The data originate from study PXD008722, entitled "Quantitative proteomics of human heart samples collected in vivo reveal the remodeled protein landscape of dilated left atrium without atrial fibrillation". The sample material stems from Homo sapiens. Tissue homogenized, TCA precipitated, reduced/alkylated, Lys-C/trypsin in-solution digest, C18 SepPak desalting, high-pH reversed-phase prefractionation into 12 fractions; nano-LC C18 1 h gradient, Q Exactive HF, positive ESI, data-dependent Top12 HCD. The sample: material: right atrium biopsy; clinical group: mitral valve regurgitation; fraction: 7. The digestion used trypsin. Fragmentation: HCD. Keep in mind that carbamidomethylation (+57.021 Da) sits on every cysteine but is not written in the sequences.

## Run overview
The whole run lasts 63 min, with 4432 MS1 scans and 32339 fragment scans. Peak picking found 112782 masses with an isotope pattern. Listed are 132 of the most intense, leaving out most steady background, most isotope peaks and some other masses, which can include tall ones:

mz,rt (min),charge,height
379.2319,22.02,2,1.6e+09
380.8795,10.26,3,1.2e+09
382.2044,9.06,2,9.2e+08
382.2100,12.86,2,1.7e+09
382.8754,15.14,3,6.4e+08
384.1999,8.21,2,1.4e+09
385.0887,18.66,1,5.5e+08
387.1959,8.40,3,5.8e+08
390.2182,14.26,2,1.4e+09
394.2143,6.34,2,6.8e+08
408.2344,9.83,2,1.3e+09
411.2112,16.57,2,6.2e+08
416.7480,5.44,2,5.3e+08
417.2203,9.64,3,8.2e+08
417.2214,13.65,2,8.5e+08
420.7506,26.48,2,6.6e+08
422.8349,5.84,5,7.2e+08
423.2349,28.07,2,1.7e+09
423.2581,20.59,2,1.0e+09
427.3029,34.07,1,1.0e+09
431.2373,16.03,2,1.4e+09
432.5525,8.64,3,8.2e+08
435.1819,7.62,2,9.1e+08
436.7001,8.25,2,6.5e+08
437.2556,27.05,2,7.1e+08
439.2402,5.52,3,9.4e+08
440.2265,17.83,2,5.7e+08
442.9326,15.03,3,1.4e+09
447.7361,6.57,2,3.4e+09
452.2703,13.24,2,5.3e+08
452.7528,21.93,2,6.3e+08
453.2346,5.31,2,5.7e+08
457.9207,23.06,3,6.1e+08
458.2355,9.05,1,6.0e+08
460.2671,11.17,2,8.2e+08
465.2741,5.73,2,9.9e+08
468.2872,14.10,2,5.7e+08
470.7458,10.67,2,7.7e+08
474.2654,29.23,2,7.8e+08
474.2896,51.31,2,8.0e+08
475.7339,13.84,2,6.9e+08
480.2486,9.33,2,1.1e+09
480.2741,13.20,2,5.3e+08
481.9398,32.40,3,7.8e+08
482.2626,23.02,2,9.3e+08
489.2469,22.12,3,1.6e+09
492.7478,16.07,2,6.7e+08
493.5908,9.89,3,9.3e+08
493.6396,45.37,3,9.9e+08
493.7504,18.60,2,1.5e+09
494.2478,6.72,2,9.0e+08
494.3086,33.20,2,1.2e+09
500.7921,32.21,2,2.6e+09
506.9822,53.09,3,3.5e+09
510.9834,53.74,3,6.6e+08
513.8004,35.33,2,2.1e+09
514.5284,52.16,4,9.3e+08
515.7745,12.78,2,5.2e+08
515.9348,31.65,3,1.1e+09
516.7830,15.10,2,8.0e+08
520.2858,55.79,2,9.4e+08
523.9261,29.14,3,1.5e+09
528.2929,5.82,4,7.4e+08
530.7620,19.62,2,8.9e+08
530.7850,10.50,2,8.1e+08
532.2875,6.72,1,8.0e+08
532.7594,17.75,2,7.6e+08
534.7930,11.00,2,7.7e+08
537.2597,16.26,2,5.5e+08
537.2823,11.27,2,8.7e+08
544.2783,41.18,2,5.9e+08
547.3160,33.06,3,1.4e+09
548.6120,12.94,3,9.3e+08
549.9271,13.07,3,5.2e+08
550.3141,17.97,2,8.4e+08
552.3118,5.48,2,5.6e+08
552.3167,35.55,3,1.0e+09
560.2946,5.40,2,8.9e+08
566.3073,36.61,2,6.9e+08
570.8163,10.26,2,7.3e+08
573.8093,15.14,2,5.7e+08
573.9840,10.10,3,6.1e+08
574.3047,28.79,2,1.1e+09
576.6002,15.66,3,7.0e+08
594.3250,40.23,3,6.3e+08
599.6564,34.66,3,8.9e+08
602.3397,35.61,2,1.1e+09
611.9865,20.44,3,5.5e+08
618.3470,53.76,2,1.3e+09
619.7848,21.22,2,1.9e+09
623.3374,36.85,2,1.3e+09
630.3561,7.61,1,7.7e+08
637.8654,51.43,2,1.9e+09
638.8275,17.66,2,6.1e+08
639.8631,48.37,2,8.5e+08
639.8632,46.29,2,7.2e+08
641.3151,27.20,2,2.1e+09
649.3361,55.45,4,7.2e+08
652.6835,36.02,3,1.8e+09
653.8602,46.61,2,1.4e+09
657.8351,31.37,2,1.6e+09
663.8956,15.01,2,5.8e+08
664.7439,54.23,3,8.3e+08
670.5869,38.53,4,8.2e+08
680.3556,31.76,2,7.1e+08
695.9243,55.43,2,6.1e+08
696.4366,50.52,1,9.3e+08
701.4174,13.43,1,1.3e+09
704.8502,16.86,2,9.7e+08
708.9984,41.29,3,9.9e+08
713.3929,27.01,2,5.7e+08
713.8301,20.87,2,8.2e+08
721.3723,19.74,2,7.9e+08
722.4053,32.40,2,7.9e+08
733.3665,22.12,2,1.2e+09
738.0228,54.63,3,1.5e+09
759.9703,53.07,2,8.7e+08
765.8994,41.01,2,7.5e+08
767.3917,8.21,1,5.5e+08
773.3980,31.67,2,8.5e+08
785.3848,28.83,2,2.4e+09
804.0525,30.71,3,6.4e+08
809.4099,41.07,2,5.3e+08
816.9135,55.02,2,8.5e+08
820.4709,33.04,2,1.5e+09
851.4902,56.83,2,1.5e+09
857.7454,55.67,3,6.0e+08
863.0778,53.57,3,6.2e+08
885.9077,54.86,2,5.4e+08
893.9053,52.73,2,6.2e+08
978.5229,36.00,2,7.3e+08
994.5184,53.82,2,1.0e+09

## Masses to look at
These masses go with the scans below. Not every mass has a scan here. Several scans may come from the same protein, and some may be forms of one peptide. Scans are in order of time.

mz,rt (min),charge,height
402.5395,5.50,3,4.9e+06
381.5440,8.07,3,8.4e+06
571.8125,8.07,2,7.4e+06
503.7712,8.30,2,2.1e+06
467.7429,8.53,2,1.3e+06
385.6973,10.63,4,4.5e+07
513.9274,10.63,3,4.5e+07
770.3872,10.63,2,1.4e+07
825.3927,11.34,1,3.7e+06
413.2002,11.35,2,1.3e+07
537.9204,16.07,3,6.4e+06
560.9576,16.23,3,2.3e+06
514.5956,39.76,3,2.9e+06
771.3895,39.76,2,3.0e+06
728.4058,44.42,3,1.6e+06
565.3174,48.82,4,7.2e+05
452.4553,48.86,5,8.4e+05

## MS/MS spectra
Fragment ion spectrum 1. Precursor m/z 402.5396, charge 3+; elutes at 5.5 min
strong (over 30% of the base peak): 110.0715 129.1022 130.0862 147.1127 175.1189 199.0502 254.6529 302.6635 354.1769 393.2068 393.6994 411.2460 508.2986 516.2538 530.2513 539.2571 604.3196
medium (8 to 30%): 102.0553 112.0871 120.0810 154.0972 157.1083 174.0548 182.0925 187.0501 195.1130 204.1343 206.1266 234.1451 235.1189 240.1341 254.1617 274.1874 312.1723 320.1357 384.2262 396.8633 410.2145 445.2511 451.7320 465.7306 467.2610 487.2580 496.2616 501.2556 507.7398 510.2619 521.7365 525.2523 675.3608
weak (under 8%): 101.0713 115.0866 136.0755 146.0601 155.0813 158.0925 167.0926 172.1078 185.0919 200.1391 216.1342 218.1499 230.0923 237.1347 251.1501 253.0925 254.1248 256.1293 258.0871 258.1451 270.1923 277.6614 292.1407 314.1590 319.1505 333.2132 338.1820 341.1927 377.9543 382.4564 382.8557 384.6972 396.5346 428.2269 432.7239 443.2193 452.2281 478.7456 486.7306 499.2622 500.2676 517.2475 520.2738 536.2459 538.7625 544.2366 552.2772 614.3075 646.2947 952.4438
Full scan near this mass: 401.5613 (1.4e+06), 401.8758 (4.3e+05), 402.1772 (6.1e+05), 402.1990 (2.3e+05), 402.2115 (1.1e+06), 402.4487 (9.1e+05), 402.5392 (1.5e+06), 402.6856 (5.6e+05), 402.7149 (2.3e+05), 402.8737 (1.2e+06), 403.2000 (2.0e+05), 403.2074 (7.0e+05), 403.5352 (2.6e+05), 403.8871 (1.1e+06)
Proposed peptide: RPSSW[+31.9898]RQEK (confidence 0.85)
Source protein: Peptidyl-prolyl cis-trans isomerase NIMA-interacting 1 (PIN1, Q13526)
Fragment assignments:
147.1127,y1
952.4438,y7
525.2523,y8^2
254.1617,b2
341.1927,b3
428.2269,b4
646.2947,b5
465.7306,b7^2
530.2513,b8^2
129.1022,y1-H2O
130.0862,y1-NH3
258.1451,y2-H2O
516.2538,y8-H2O^2
237.1347,b2-NH3
410.2145,b4-H2O
521.7365,b8-NH3^2
396.5346,p-H2O^3
396.8633,p-NH3^3
101.0713,Imm-Q
102.0553,Imm-E
112.0871,Imm-R-NH3

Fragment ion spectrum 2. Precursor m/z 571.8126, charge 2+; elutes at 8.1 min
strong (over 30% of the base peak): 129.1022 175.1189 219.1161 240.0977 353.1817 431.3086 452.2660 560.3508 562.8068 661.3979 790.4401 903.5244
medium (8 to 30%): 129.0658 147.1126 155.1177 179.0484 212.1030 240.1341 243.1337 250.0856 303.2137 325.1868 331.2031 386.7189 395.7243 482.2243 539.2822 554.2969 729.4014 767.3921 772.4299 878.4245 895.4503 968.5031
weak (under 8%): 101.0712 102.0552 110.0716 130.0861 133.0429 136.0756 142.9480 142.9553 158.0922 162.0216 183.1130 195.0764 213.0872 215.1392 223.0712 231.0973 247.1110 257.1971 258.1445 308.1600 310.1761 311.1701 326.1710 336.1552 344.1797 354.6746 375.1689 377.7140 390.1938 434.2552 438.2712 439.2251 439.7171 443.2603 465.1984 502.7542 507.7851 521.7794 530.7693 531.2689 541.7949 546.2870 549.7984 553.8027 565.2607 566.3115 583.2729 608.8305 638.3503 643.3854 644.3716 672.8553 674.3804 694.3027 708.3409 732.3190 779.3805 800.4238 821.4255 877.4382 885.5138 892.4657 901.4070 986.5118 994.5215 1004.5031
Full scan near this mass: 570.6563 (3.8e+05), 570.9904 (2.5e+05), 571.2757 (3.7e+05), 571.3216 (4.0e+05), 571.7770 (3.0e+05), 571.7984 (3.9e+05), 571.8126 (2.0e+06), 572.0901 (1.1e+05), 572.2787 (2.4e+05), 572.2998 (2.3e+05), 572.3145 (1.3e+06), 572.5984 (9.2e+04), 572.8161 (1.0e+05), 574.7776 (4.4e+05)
Proposed peptide: [-17.0265]-QQLETEKKR (confidence 0.99)
Source protein: Ezrin (EZR, P15311)
Fragment assignments:
175.1189,y1
303.2137,y2
431.3086,y3
560.3508,y4
661.3979,y5
331.2031,y5^2
790.4401,y6
395.7243,y6^2
903.5244,y7
452.2660,y7^2
240.0977,b2
353.1817,b3
482.2243,b4
583.2729,b5
968.5031,b8
158.0922,y1-NH3
643.3854,y5-H2O
644.3716,y5-NH3
772.4299,y6-H2O
386.7189,y6-H2O^2
885.5138,y7-H2O
443.2603,y7-H2O^2
507.7851,y8-NH3^2
223.0712,b2-NH3
336.1552,b3-NH3
465.1984,b4-NH3
565.2607,b5-H2O
694.3027,b6-H2O
212.1030,a2
325.1868,a3
562.8068,p-H2O^2
213.0872,internal ET-H2O
215.1392,internal LE-CO
231.0973,internal ET
240.1341,internal EK-H2O
243.1337,internal LE
257.1971,internal KK
258.1445,internal EK
326.1710,internal LET-H2O
344.1797,internal LET
101.0712,Imm-Q
102.0552,Imm-E
Apparently also in the isolation window: M[+15.9949]VQEAEKYK/2 at m/z 571.28, with y1 147.1126, b2 247.1110, y2 310.1761, b3 375.1689, y3 438.2712, y5 638.3503, y6 767.3921, y7 895.4503, y8 994.5215

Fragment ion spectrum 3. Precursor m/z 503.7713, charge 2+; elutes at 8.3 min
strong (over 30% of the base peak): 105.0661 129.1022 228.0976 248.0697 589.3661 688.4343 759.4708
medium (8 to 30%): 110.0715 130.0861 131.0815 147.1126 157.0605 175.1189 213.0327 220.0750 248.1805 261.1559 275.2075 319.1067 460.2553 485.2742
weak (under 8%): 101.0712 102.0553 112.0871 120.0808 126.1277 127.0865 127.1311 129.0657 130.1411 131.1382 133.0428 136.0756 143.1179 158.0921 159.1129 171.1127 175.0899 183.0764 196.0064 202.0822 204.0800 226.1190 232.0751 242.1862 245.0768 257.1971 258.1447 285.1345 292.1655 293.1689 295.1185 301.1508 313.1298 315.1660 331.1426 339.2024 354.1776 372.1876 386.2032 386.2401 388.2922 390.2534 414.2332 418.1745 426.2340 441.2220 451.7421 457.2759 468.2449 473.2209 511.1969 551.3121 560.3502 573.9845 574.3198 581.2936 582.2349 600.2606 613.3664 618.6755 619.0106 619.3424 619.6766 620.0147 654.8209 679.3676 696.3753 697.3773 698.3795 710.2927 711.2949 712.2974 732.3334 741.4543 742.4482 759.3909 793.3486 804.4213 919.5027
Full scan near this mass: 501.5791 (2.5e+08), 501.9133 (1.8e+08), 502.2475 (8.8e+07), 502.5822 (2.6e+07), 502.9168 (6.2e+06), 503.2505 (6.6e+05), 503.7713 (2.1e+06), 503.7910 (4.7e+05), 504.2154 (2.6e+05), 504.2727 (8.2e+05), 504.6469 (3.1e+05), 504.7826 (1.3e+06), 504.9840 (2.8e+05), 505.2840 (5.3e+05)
Proposed peptide: SCAVSNLKK (confidence 0.99)
Source protein: Mitochondrial 10-formyltetrahydrofolate dehydrogenase (ALDH1L2, Q3SY69)
Fragment assignments:
147.1126,y1
275.2075,y2
388.2922,y3
589.3661,y5
688.4343,y6
759.4708,y7
919.5027,y8
460.2553,y8^2
248.0697,b2
319.1067,b3
418.1745,b4
732.3334,b7
129.1022,y1-H2O
130.0861,y1-NH3
257.1971,y2-H2O
741.4543,y7-H2O
742.4482,y7-NH3
451.7421,y8-NH3^2
220.0750,a2
258.1447,internal AVS
301.1508,internal VSN
315.1660,internal SNL
331.1426,internal CAV
372.1876,internal AVSN
414.2332,internal VSNL
133.0428,Imm-C(cam)

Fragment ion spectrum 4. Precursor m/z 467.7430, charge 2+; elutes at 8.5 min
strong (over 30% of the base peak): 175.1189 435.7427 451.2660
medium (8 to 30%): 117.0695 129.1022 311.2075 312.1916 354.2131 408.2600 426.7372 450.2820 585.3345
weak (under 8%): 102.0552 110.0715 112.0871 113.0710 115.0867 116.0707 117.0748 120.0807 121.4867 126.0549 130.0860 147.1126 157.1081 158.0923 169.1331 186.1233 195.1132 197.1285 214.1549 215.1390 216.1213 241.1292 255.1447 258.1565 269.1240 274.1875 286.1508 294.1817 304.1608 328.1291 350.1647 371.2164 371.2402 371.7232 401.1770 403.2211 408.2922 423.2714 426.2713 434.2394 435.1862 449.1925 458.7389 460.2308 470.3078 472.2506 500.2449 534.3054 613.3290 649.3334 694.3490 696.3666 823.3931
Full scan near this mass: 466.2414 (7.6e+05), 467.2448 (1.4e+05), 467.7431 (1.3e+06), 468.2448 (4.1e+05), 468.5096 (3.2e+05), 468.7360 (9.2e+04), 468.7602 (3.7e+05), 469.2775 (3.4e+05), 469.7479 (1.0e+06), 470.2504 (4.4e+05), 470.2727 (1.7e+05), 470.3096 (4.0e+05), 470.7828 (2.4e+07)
Proposed peptide: ERDVIM[+15.9949]R (confidence 0.99)
Source protein: Eukaryotic initiation factor 4A-II (EIF4A2, Q14240) (or a close relative)
Fragment assignments:
175.1189,y1
534.3054,y4
649.3334,y5
403.2211,y6^2
286.1508,b2
401.1770,b3
500.2449,b4
613.3290,b5
157.1081,y1-H2O
158.0923,y1-NH3
371.2402,y3-CH4SO
470.3078,y4-CH4SO
269.1240,b2-NH3
696.3666,b6-CH4SO
102.0552,a1
258.1565,a2
472.2506,a4
585.3345,a5
435.7427,p-CH4SO^2
458.7389,p-H2O^2
112.0871,Imm-R-NH3

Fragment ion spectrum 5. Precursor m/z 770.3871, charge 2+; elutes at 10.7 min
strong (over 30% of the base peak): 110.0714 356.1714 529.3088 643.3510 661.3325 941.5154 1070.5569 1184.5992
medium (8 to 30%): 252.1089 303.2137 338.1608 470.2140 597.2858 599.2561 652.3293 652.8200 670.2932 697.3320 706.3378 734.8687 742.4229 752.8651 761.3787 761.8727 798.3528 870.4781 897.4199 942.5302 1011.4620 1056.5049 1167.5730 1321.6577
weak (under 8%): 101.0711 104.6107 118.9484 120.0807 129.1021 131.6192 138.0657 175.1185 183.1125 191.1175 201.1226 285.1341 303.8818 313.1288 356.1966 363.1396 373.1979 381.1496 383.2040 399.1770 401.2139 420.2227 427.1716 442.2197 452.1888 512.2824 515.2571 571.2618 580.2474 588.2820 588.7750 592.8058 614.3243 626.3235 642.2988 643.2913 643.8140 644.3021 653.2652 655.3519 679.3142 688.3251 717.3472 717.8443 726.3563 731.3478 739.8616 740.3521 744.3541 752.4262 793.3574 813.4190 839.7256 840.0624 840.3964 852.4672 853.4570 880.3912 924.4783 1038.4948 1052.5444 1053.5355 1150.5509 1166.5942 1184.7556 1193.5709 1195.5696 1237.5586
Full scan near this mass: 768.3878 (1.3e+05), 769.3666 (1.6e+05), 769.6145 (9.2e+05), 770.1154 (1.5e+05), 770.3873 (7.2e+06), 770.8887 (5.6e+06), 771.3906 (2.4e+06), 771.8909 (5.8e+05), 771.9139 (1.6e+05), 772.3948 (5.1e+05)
Proposed peptide: AFHNEAQVNPERK (confidence 0.99)
Source protein: T-complex protein 1 subunit alpha (TCP1, P17987)
Fragment assignments:
303.2137,y2
529.3088,y4
643.3510,y5
742.4229,y6
870.4781,y7
941.5154,y8
1070.5569,y9
1184.5992,y10
592.8058,y10^2
1321.6577,y11
661.3325,y11^2
734.8687,y12^2
356.1714,b3
470.2140,b4
599.2561,b5
670.2932,b6
798.3528,b7
897.4199,b8
1011.4620,b9
1237.5586,b11
697.3320,b12^2
129.1021,y1-H2O
512.2824,y4-NH3
626.3235,y5-NH3
852.4672,y7-H2O
853.4570,y7-NH3
1052.5444,y9-H2O
1053.5355,y9-NH3
1166.5942,y10-H2O
1167.5730,y10-NH3
652.3293,y11-H2O^2
652.8200,y11-NH3^2
726.3563,y12-NH3^2
338.1608,b3-H2O
653.2652,b6-NH3
880.3912,b8-NH3
688.3251,b12-H2O^2
191.1175,a2
442.2197,a4
571.2618,a5
642.2988,a6
761.3787,p-H2O^2
761.8727,p-NH3^2
252.1089,internal HN
285.1341,internal FH
363.1396,internal HNE-H2O
381.1496,internal HNE
383.2040,internal PER
399.1770,internal FHN
452.1888,internal HNEA
101.0711,Imm-Q
110.0714,Imm-H
120.0807,Imm-F

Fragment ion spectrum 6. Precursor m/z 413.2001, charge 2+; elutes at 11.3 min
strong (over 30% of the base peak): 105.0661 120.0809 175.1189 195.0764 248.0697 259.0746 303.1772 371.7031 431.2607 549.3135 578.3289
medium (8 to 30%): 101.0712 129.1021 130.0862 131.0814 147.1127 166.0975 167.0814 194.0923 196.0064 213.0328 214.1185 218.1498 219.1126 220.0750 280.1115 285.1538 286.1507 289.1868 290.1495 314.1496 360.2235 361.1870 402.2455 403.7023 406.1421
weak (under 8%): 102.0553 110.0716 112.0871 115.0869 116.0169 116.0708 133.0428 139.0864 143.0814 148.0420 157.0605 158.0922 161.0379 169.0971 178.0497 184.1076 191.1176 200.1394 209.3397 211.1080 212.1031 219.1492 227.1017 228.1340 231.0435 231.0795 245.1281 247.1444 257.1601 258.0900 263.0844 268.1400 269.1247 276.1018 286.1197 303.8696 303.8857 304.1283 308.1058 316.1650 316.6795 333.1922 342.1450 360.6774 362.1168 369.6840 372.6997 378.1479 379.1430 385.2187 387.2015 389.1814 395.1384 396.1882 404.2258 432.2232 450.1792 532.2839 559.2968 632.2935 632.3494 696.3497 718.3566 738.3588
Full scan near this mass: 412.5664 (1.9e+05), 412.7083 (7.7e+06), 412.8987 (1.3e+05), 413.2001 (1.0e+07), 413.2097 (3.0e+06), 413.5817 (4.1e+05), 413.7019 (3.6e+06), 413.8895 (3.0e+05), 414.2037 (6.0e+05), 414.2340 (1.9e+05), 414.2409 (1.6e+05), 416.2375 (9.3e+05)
Proposed peptide: SCFAAAAK (confidence 0.99)
Source protein: NADH dehydrogenase [ubiquinone] 1 alpha subcomplex assembly factor 8 (NDUFAF8, A1L188)
Fragment assignments:
147.1127,y1
218.1498,y2
289.1868,y3
360.2235,y4
431.2607,y5
578.3289,y6
738.3588,y7
369.6840,y7^2
248.0697,b2
395.1384,b3
129.1021,y1-H2O
130.0862,y1-NH3
200.1394,y2-H2O
220.0750,a2
214.1185,internal AAA
285.1538,internal AAAA
290.1495,internal FAA
361.1870,internal FAAA
379.1430,internal CFA
450.1792,internal CFAA
120.0809,Imm-F
133.0428,Imm-C(cam)

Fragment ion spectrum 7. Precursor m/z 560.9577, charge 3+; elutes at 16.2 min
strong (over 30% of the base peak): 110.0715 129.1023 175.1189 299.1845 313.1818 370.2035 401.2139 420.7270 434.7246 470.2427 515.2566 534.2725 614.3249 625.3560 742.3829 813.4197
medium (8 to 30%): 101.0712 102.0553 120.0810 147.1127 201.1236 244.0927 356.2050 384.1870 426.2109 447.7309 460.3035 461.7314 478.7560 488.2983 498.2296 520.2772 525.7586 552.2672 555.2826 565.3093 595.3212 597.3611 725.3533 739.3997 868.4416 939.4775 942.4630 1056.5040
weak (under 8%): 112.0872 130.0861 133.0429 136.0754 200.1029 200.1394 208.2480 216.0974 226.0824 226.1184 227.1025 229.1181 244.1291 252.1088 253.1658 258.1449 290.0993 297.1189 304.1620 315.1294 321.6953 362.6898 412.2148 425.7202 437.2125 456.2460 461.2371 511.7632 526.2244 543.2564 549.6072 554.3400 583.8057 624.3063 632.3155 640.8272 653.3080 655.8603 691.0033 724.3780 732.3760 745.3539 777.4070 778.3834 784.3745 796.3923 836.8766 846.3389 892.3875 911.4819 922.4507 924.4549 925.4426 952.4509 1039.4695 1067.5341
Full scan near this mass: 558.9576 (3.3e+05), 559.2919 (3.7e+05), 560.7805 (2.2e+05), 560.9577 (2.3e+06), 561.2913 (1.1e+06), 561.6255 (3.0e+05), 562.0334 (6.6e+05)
Proposed peptide: LRAFHNEAQVNPER (confidence 0.99)
Source protein: T-complex protein 1 subunit alpha (TCP1, P17987)
Fragment assignments:
175.1189,y1
304.1620,y2
401.2139,y3
515.2566,y4
614.3249,y5
742.3829,y6
813.4197,y7
942.4630,y8
1056.5040,y9
488.2983,b4
625.3560,b5
313.1818,b5^2
739.3997,b6
370.2035,b6^2
868.4416,b7
434.7246,b7^2
939.4775,b8
470.2427,b8^2
1067.5341,b9
534.2725,b9^2
583.8057,b10^2
640.8272,b11^2
384.1870,y3-NH3
498.2296,y4-NH3
724.3780,y6-H2O
725.3533,y6-NH3
362.6898,y6-H2O^2
796.3923,y7-NH3
924.4549,y8-H2O
925.4426,y8-NH3
1039.4695,y9-NH3
253.1658,b2-NH3
425.7202,b7-H2O^2
426.2109,b7-NH3^2
922.4507,b8-NH3
461.2371,b8-H2O^2
461.7314,b8-NH3^2
525.7586,b9-NH3^2
632.3155,b11-NH3^2
460.3035,a4
597.3611,a5
911.4819,a8
555.2826,p-NH3^3
200.1029,internal AQ
216.0974,internal NE-CO
226.0824,internal NE-H2O
227.1025,internal PE
244.0927,internal NE
252.1088,internal HN
297.1189,internal NEA-H2O
315.1294,internal NEA
101.0712,Imm-Q
102.0553,Imm-E
110.0715,Imm-H
112.0872,Imm-R-NH3
120.0810,Imm-F

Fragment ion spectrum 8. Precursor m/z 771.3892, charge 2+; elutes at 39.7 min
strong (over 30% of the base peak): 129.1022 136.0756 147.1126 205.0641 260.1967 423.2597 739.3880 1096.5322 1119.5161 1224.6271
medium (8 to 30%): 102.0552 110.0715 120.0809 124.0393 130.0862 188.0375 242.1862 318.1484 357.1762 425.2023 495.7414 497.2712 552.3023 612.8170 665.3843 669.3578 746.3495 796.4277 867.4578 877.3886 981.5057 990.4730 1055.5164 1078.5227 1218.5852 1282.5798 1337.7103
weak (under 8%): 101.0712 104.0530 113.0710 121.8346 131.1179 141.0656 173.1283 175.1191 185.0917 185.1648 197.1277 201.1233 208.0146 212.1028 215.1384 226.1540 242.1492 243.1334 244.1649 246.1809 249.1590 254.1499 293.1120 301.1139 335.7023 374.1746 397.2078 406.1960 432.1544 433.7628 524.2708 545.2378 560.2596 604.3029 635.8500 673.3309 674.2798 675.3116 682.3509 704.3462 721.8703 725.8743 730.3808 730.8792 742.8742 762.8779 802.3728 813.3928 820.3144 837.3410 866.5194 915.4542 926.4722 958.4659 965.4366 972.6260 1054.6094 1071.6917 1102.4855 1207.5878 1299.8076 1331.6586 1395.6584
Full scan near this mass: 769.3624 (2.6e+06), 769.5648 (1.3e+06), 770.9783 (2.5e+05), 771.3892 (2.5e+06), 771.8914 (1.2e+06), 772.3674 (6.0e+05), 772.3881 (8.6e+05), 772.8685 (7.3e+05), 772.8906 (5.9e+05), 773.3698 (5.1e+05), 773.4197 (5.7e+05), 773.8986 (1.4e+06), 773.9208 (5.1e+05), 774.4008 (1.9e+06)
Proposed peptide: GM[+15.9949]LKDNAMLEYLK (confidence 0.99)
Source protein: Ezrin (EZR, P15311)
Fragment assignments:
147.1126,y1
260.1967,y2
423.2597,y3
552.3023,y4
665.3843,y5
796.4277,y6
867.4578,y7
981.5057,y8
1096.5322,y9
1224.6271,y10
612.8170,y10^2
1337.7103,y11
669.3578,y11^2
742.8742,y12^2
205.0641,b2
318.1484,b3
675.3116,b6
746.3495,b7
877.3886,b8
990.4730,b9
495.7414,b9^2
1119.5161,b10
560.2596,b10^2
1282.5798,b11
1395.6584,b12
129.1022,y1-H2O
130.0862,y1-NH3
242.1862,y2-H2O
1078.5227,y9-H2O
604.3029,y10-NH3^2
141.0656,b2-CH4SO
254.1499,b3-CH4SO
497.2712,b5-CH4SO
682.3509,b7-CH4SO
813.3928,b8-CH4SO
926.4722,b9-CH4SO
1055.5164,b10-CH4SO
1102.4855,b10-NH3
1218.5852,b11-CH4SO
1331.6586,b12-CH4SO
739.3880,p-CH4SO^2
762.8779,p-NH3^2
215.1384,internal LE-CO
243.1334,internal LE
293.1120,internal EY
301.1139,internal DNA
374.1746,internal MLE
406.1960,internal LEY
432.1544,internal DNAM
102.0552,Imm-E
104.0530,Imm-M
136.0756,Imm-Y

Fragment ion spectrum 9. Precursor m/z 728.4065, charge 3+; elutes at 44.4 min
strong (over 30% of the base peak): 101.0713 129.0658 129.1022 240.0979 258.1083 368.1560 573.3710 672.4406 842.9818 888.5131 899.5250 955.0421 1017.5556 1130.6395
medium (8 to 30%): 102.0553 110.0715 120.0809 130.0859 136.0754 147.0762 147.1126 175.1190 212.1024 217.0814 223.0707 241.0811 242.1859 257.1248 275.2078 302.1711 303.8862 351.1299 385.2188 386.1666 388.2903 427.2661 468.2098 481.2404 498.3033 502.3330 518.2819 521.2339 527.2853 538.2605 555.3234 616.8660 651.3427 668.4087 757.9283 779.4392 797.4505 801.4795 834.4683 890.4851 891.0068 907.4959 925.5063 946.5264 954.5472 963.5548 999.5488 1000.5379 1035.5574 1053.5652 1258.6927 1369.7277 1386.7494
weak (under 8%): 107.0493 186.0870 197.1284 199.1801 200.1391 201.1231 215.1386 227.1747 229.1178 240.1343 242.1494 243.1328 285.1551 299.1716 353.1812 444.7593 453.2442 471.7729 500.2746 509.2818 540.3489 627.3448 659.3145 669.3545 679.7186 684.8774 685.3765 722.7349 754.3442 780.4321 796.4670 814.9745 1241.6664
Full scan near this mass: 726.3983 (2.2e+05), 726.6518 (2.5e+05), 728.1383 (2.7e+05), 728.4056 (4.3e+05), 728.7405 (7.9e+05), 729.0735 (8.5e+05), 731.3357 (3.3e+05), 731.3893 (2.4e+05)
Proposed peptide: EQQLGLKQQIESEVANLKK (confidence 0.99)
Source protein: COP9 signalosome complex subunit 7a (COPS7A, Q9UBW8)
Fragment assignments:
147.1126,y1
275.2078,y2
388.2903,y3
502.3330,y4
573.3710,y5
672.4406,y6
801.4795,y7
888.5131,y8
444.7593,y8^2
1017.5556,y9
509.2818,y9^2
1130.6395,y10
1258.6927,y11
1386.7494,y12
757.9283,y13^2
842.9818,y15^2
899.5250,y16^2
963.5548,y17^2
258.1083,b2
386.1666,b3
669.3545,b6
797.4505,b7
925.5063,b8
1053.5652,b9
527.2853,b9^2
129.1022,y1-H2O
130.0859,y1-NH3
999.5488,y9-H2O
1000.5379,y9-NH3
500.2746,y9-H2O^2
1241.6664,y11-NH3
1369.7277,y12-NH3
684.8774,y12-H2O^2
834.4683,y15-NH3^2
891.0068,y16-NH3^2
954.5472,y17-H2O^2
955.0421,y17-NH3^2
240.0979,b2-H2O
241.0811,b2-NH3
368.1560,b3-H2O
481.2404,b4-H2O
538.2605,b5-H2O
651.3427,b6-H2O
779.4392,b7-H2O
780.4321,b7-NH3
907.4959,b8-H2O
1035.5574,b9-H2O
518.2819,b9-H2O^2
102.0553,a1
722.7349,p-NH3^3
186.0870,internal AN
201.1231,internal EV-CO
215.1386,internal IE-CO
217.0814,internal ES
229.1178,internal EV
242.1494,internal QL
242.1859,internal LK
243.1328,internal IE
257.1248,internal QQ
285.1551,internal VAN
299.1716,internal QLG
385.2188,internal KQQ
427.2661,internal GLKQ
498.3033,internal LKQQ
101.0713,Imm-Q
685.3765,y12-H2O^2+i

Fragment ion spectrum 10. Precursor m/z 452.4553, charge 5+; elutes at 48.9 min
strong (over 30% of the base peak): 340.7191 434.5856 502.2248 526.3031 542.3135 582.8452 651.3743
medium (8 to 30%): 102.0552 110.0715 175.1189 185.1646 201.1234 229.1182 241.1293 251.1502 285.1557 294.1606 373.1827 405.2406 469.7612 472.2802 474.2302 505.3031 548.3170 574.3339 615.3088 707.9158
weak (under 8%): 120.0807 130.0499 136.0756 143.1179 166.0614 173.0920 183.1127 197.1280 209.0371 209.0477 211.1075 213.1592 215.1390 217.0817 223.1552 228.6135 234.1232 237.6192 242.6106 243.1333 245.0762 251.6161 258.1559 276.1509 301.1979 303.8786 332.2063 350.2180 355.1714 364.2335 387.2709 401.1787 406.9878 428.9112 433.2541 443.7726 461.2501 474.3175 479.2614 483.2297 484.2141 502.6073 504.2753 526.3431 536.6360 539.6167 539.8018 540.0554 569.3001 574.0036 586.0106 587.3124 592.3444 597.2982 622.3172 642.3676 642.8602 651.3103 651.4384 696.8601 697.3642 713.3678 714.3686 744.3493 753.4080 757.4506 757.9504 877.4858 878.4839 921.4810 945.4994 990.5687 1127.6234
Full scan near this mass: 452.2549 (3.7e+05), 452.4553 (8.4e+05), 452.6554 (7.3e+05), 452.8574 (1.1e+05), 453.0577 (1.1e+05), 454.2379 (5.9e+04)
Proposed peptide: TRDELEVIHLIEEHRLVR as its M+1 isotope (confidence 0.99)
Source protein: RNA-binding protein RO60 (RO60, P10155)
Fragment assignments:
175.1189,y1
387.2709,y3
340.7191,y5^2
405.2406,y6^2
469.7612,y7^2
526.3031,y8^2
582.8452,y9^2
651.3743,y10^2
434.5856,y10^3
707.9158,y11^2
472.2802,y11^3
757.4506,y12^2
505.3031,y12^3
548.3170,y13^3
586.0106,y14^3
258.1559,b2
373.1827,b3
502.2248,b4
251.6161,b4^2
615.3088,b5
744.3493,b6
526.3431,y4-NH3
332.2063,y5-NH3^2
921.4810,y7-NH3
461.2501,y7-NH3^2
574.3339,y9-NH3^2
642.3676,y10-H2O^2
642.8602,y10-NH3^2
241.1293,b2-NH3
355.1714,b3-H2O
484.2141,b4-H2O
242.6106,b4-H2O^2
597.2982,b5-H2O
474.2302,a4
587.3124,a5
185.1646,internal VI-CO
201.1234,internal EV-CO
211.1075,internal EV-H2O
213.1592,internal VI
215.1390,internal EL-CO
217.0817,internal DE-CO
223.1552,internal IH-CO
229.1182,internal EV
243.1333,internal EL
245.0762,internal DE
251.1502,internal IH
350.2180,internal VIH
364.2335,internal IHL
401.1787,internal RDE
479.2614,internal EVIH
102.0552,Imm-E
110.0715,Imm-H
757.9504,y12^2+i

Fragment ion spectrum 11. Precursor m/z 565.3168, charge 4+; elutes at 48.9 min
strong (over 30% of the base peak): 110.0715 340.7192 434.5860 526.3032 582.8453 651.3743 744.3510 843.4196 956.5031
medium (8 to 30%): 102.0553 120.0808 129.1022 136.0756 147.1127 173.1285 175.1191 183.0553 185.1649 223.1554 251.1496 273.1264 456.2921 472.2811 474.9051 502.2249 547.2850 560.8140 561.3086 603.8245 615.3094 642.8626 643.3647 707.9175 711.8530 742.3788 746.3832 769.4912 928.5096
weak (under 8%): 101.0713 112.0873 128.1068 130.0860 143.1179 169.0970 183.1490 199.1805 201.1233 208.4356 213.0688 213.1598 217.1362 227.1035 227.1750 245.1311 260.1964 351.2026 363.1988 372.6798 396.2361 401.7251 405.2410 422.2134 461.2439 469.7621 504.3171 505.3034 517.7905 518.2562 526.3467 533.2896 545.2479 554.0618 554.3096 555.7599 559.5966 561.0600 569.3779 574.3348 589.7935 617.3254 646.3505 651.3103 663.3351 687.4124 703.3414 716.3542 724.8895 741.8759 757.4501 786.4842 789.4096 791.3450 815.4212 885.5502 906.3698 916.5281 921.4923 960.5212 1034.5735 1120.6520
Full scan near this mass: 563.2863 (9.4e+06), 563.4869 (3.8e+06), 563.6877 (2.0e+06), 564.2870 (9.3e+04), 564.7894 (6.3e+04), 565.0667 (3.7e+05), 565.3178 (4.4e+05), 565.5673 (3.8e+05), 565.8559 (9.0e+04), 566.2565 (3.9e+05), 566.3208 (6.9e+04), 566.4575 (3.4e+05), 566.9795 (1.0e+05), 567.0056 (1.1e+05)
Proposed peptide: TRDELEVIHLIEEHRLVR as its M+1 isotope (confidence 0.99)
Source protein: RNA-binding protein RO60 (RO60, P10155)
Fragment assignments:
175.1191,y1
340.7192,y5^2
405.2410,y6^2
469.7621,y7^2
526.3032,y8^2
351.2026,y8^3
582.8453,y9^2
651.3743,y10^2
434.5860,y10^3
707.9175,y11^2
472.2811,y11^3
757.4501,y12^2
505.3034,y12^3
502.2249,b4
615.3094,b5
744.3510,b6
372.6798,b6^2
843.4196,b7
422.2134,b7^2
956.5031,b8
547.2850,b9^2
603.8245,b10^2
724.8895,b12^2
789.4096,b13^2
526.3467,y4-NH3
396.2361,y6-H2O^2
921.4923,y7-NH3
461.2439,y7-NH3^2
1034.5735,y8-NH3
517.7905,y8-NH3^2
574.3348,y9-NH3^2
642.8626,y10-NH3^2
716.3542,a6
815.4212,a7
928.5096,a8
560.8140,p-NH3^4
185.1649,internal VI-CO
199.1805,internal LI-CO
213.1598,internal VI
223.1554,internal IH-CO
227.1750,internal LI
251.1496,internal IH
102.0553,Imm-E
110.0715,Imm-H
112.0873,Imm-R-NH3
561.0600,p-NH3^4+i
561.3086,p-NH3^4+2i
643.3647,y10-NH3^2+i

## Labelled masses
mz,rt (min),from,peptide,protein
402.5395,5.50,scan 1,RPSSW[+31.9898]RQEK,PIN1
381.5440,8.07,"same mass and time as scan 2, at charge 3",[-17.0265]-QQLETEKKR,EZR
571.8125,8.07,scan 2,[-17.0265]-QQLETEKKR,EZR
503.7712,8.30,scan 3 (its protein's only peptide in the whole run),SCAVSNLKK,ALDH1L2 (rests on one peptide)
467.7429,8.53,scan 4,ERDVIM[+15.9949]R,EIF4A2 (or a close relative)
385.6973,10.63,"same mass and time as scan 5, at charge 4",AFHNEAQVNPERK,TCP1
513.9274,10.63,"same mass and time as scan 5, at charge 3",AFHNEAQVNPERK,TCP1
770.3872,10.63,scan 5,AFHNEAQVNPERK,TCP1
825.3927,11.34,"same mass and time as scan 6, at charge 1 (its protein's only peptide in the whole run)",SCFAAAAK,NDUFAF8 (rests on one peptide)
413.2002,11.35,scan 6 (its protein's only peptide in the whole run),SCFAAAAK,NDUFAF8 (rests on one peptide)
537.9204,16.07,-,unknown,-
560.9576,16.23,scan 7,LRAFHNEAQVNPER,TCP1
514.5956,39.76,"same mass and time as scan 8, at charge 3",GM[+15.9949]LKDNAMLEYLK,EZR
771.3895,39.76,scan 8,GM[+15.9949]LKDNAMLEYLK,EZR
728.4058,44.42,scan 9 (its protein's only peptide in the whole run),EQQLGLKQQIESEVANLKK,COPS7A (rests on one peptide)
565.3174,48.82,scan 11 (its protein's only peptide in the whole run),TRDELEVIHLIEEHRLVR as its M+1 isotope,RO60 (rests on one peptide)
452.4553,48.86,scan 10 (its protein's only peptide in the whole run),TRDELEVIHLIEEHRLVR as its M+1 isotope,RO60 (rests on one peptide)

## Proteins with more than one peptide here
- Scans 2 and 8: 2 peptides of Ezrin (EZR, P15311). These scans cover residues 181-193 and 321-329 of its 586 residues.
- Scans 5 and 7: 2 peptides of T-complex protein 1 subunit alpha (TCP1, P17987). These scans cover residues 467-481 of its 556 residues.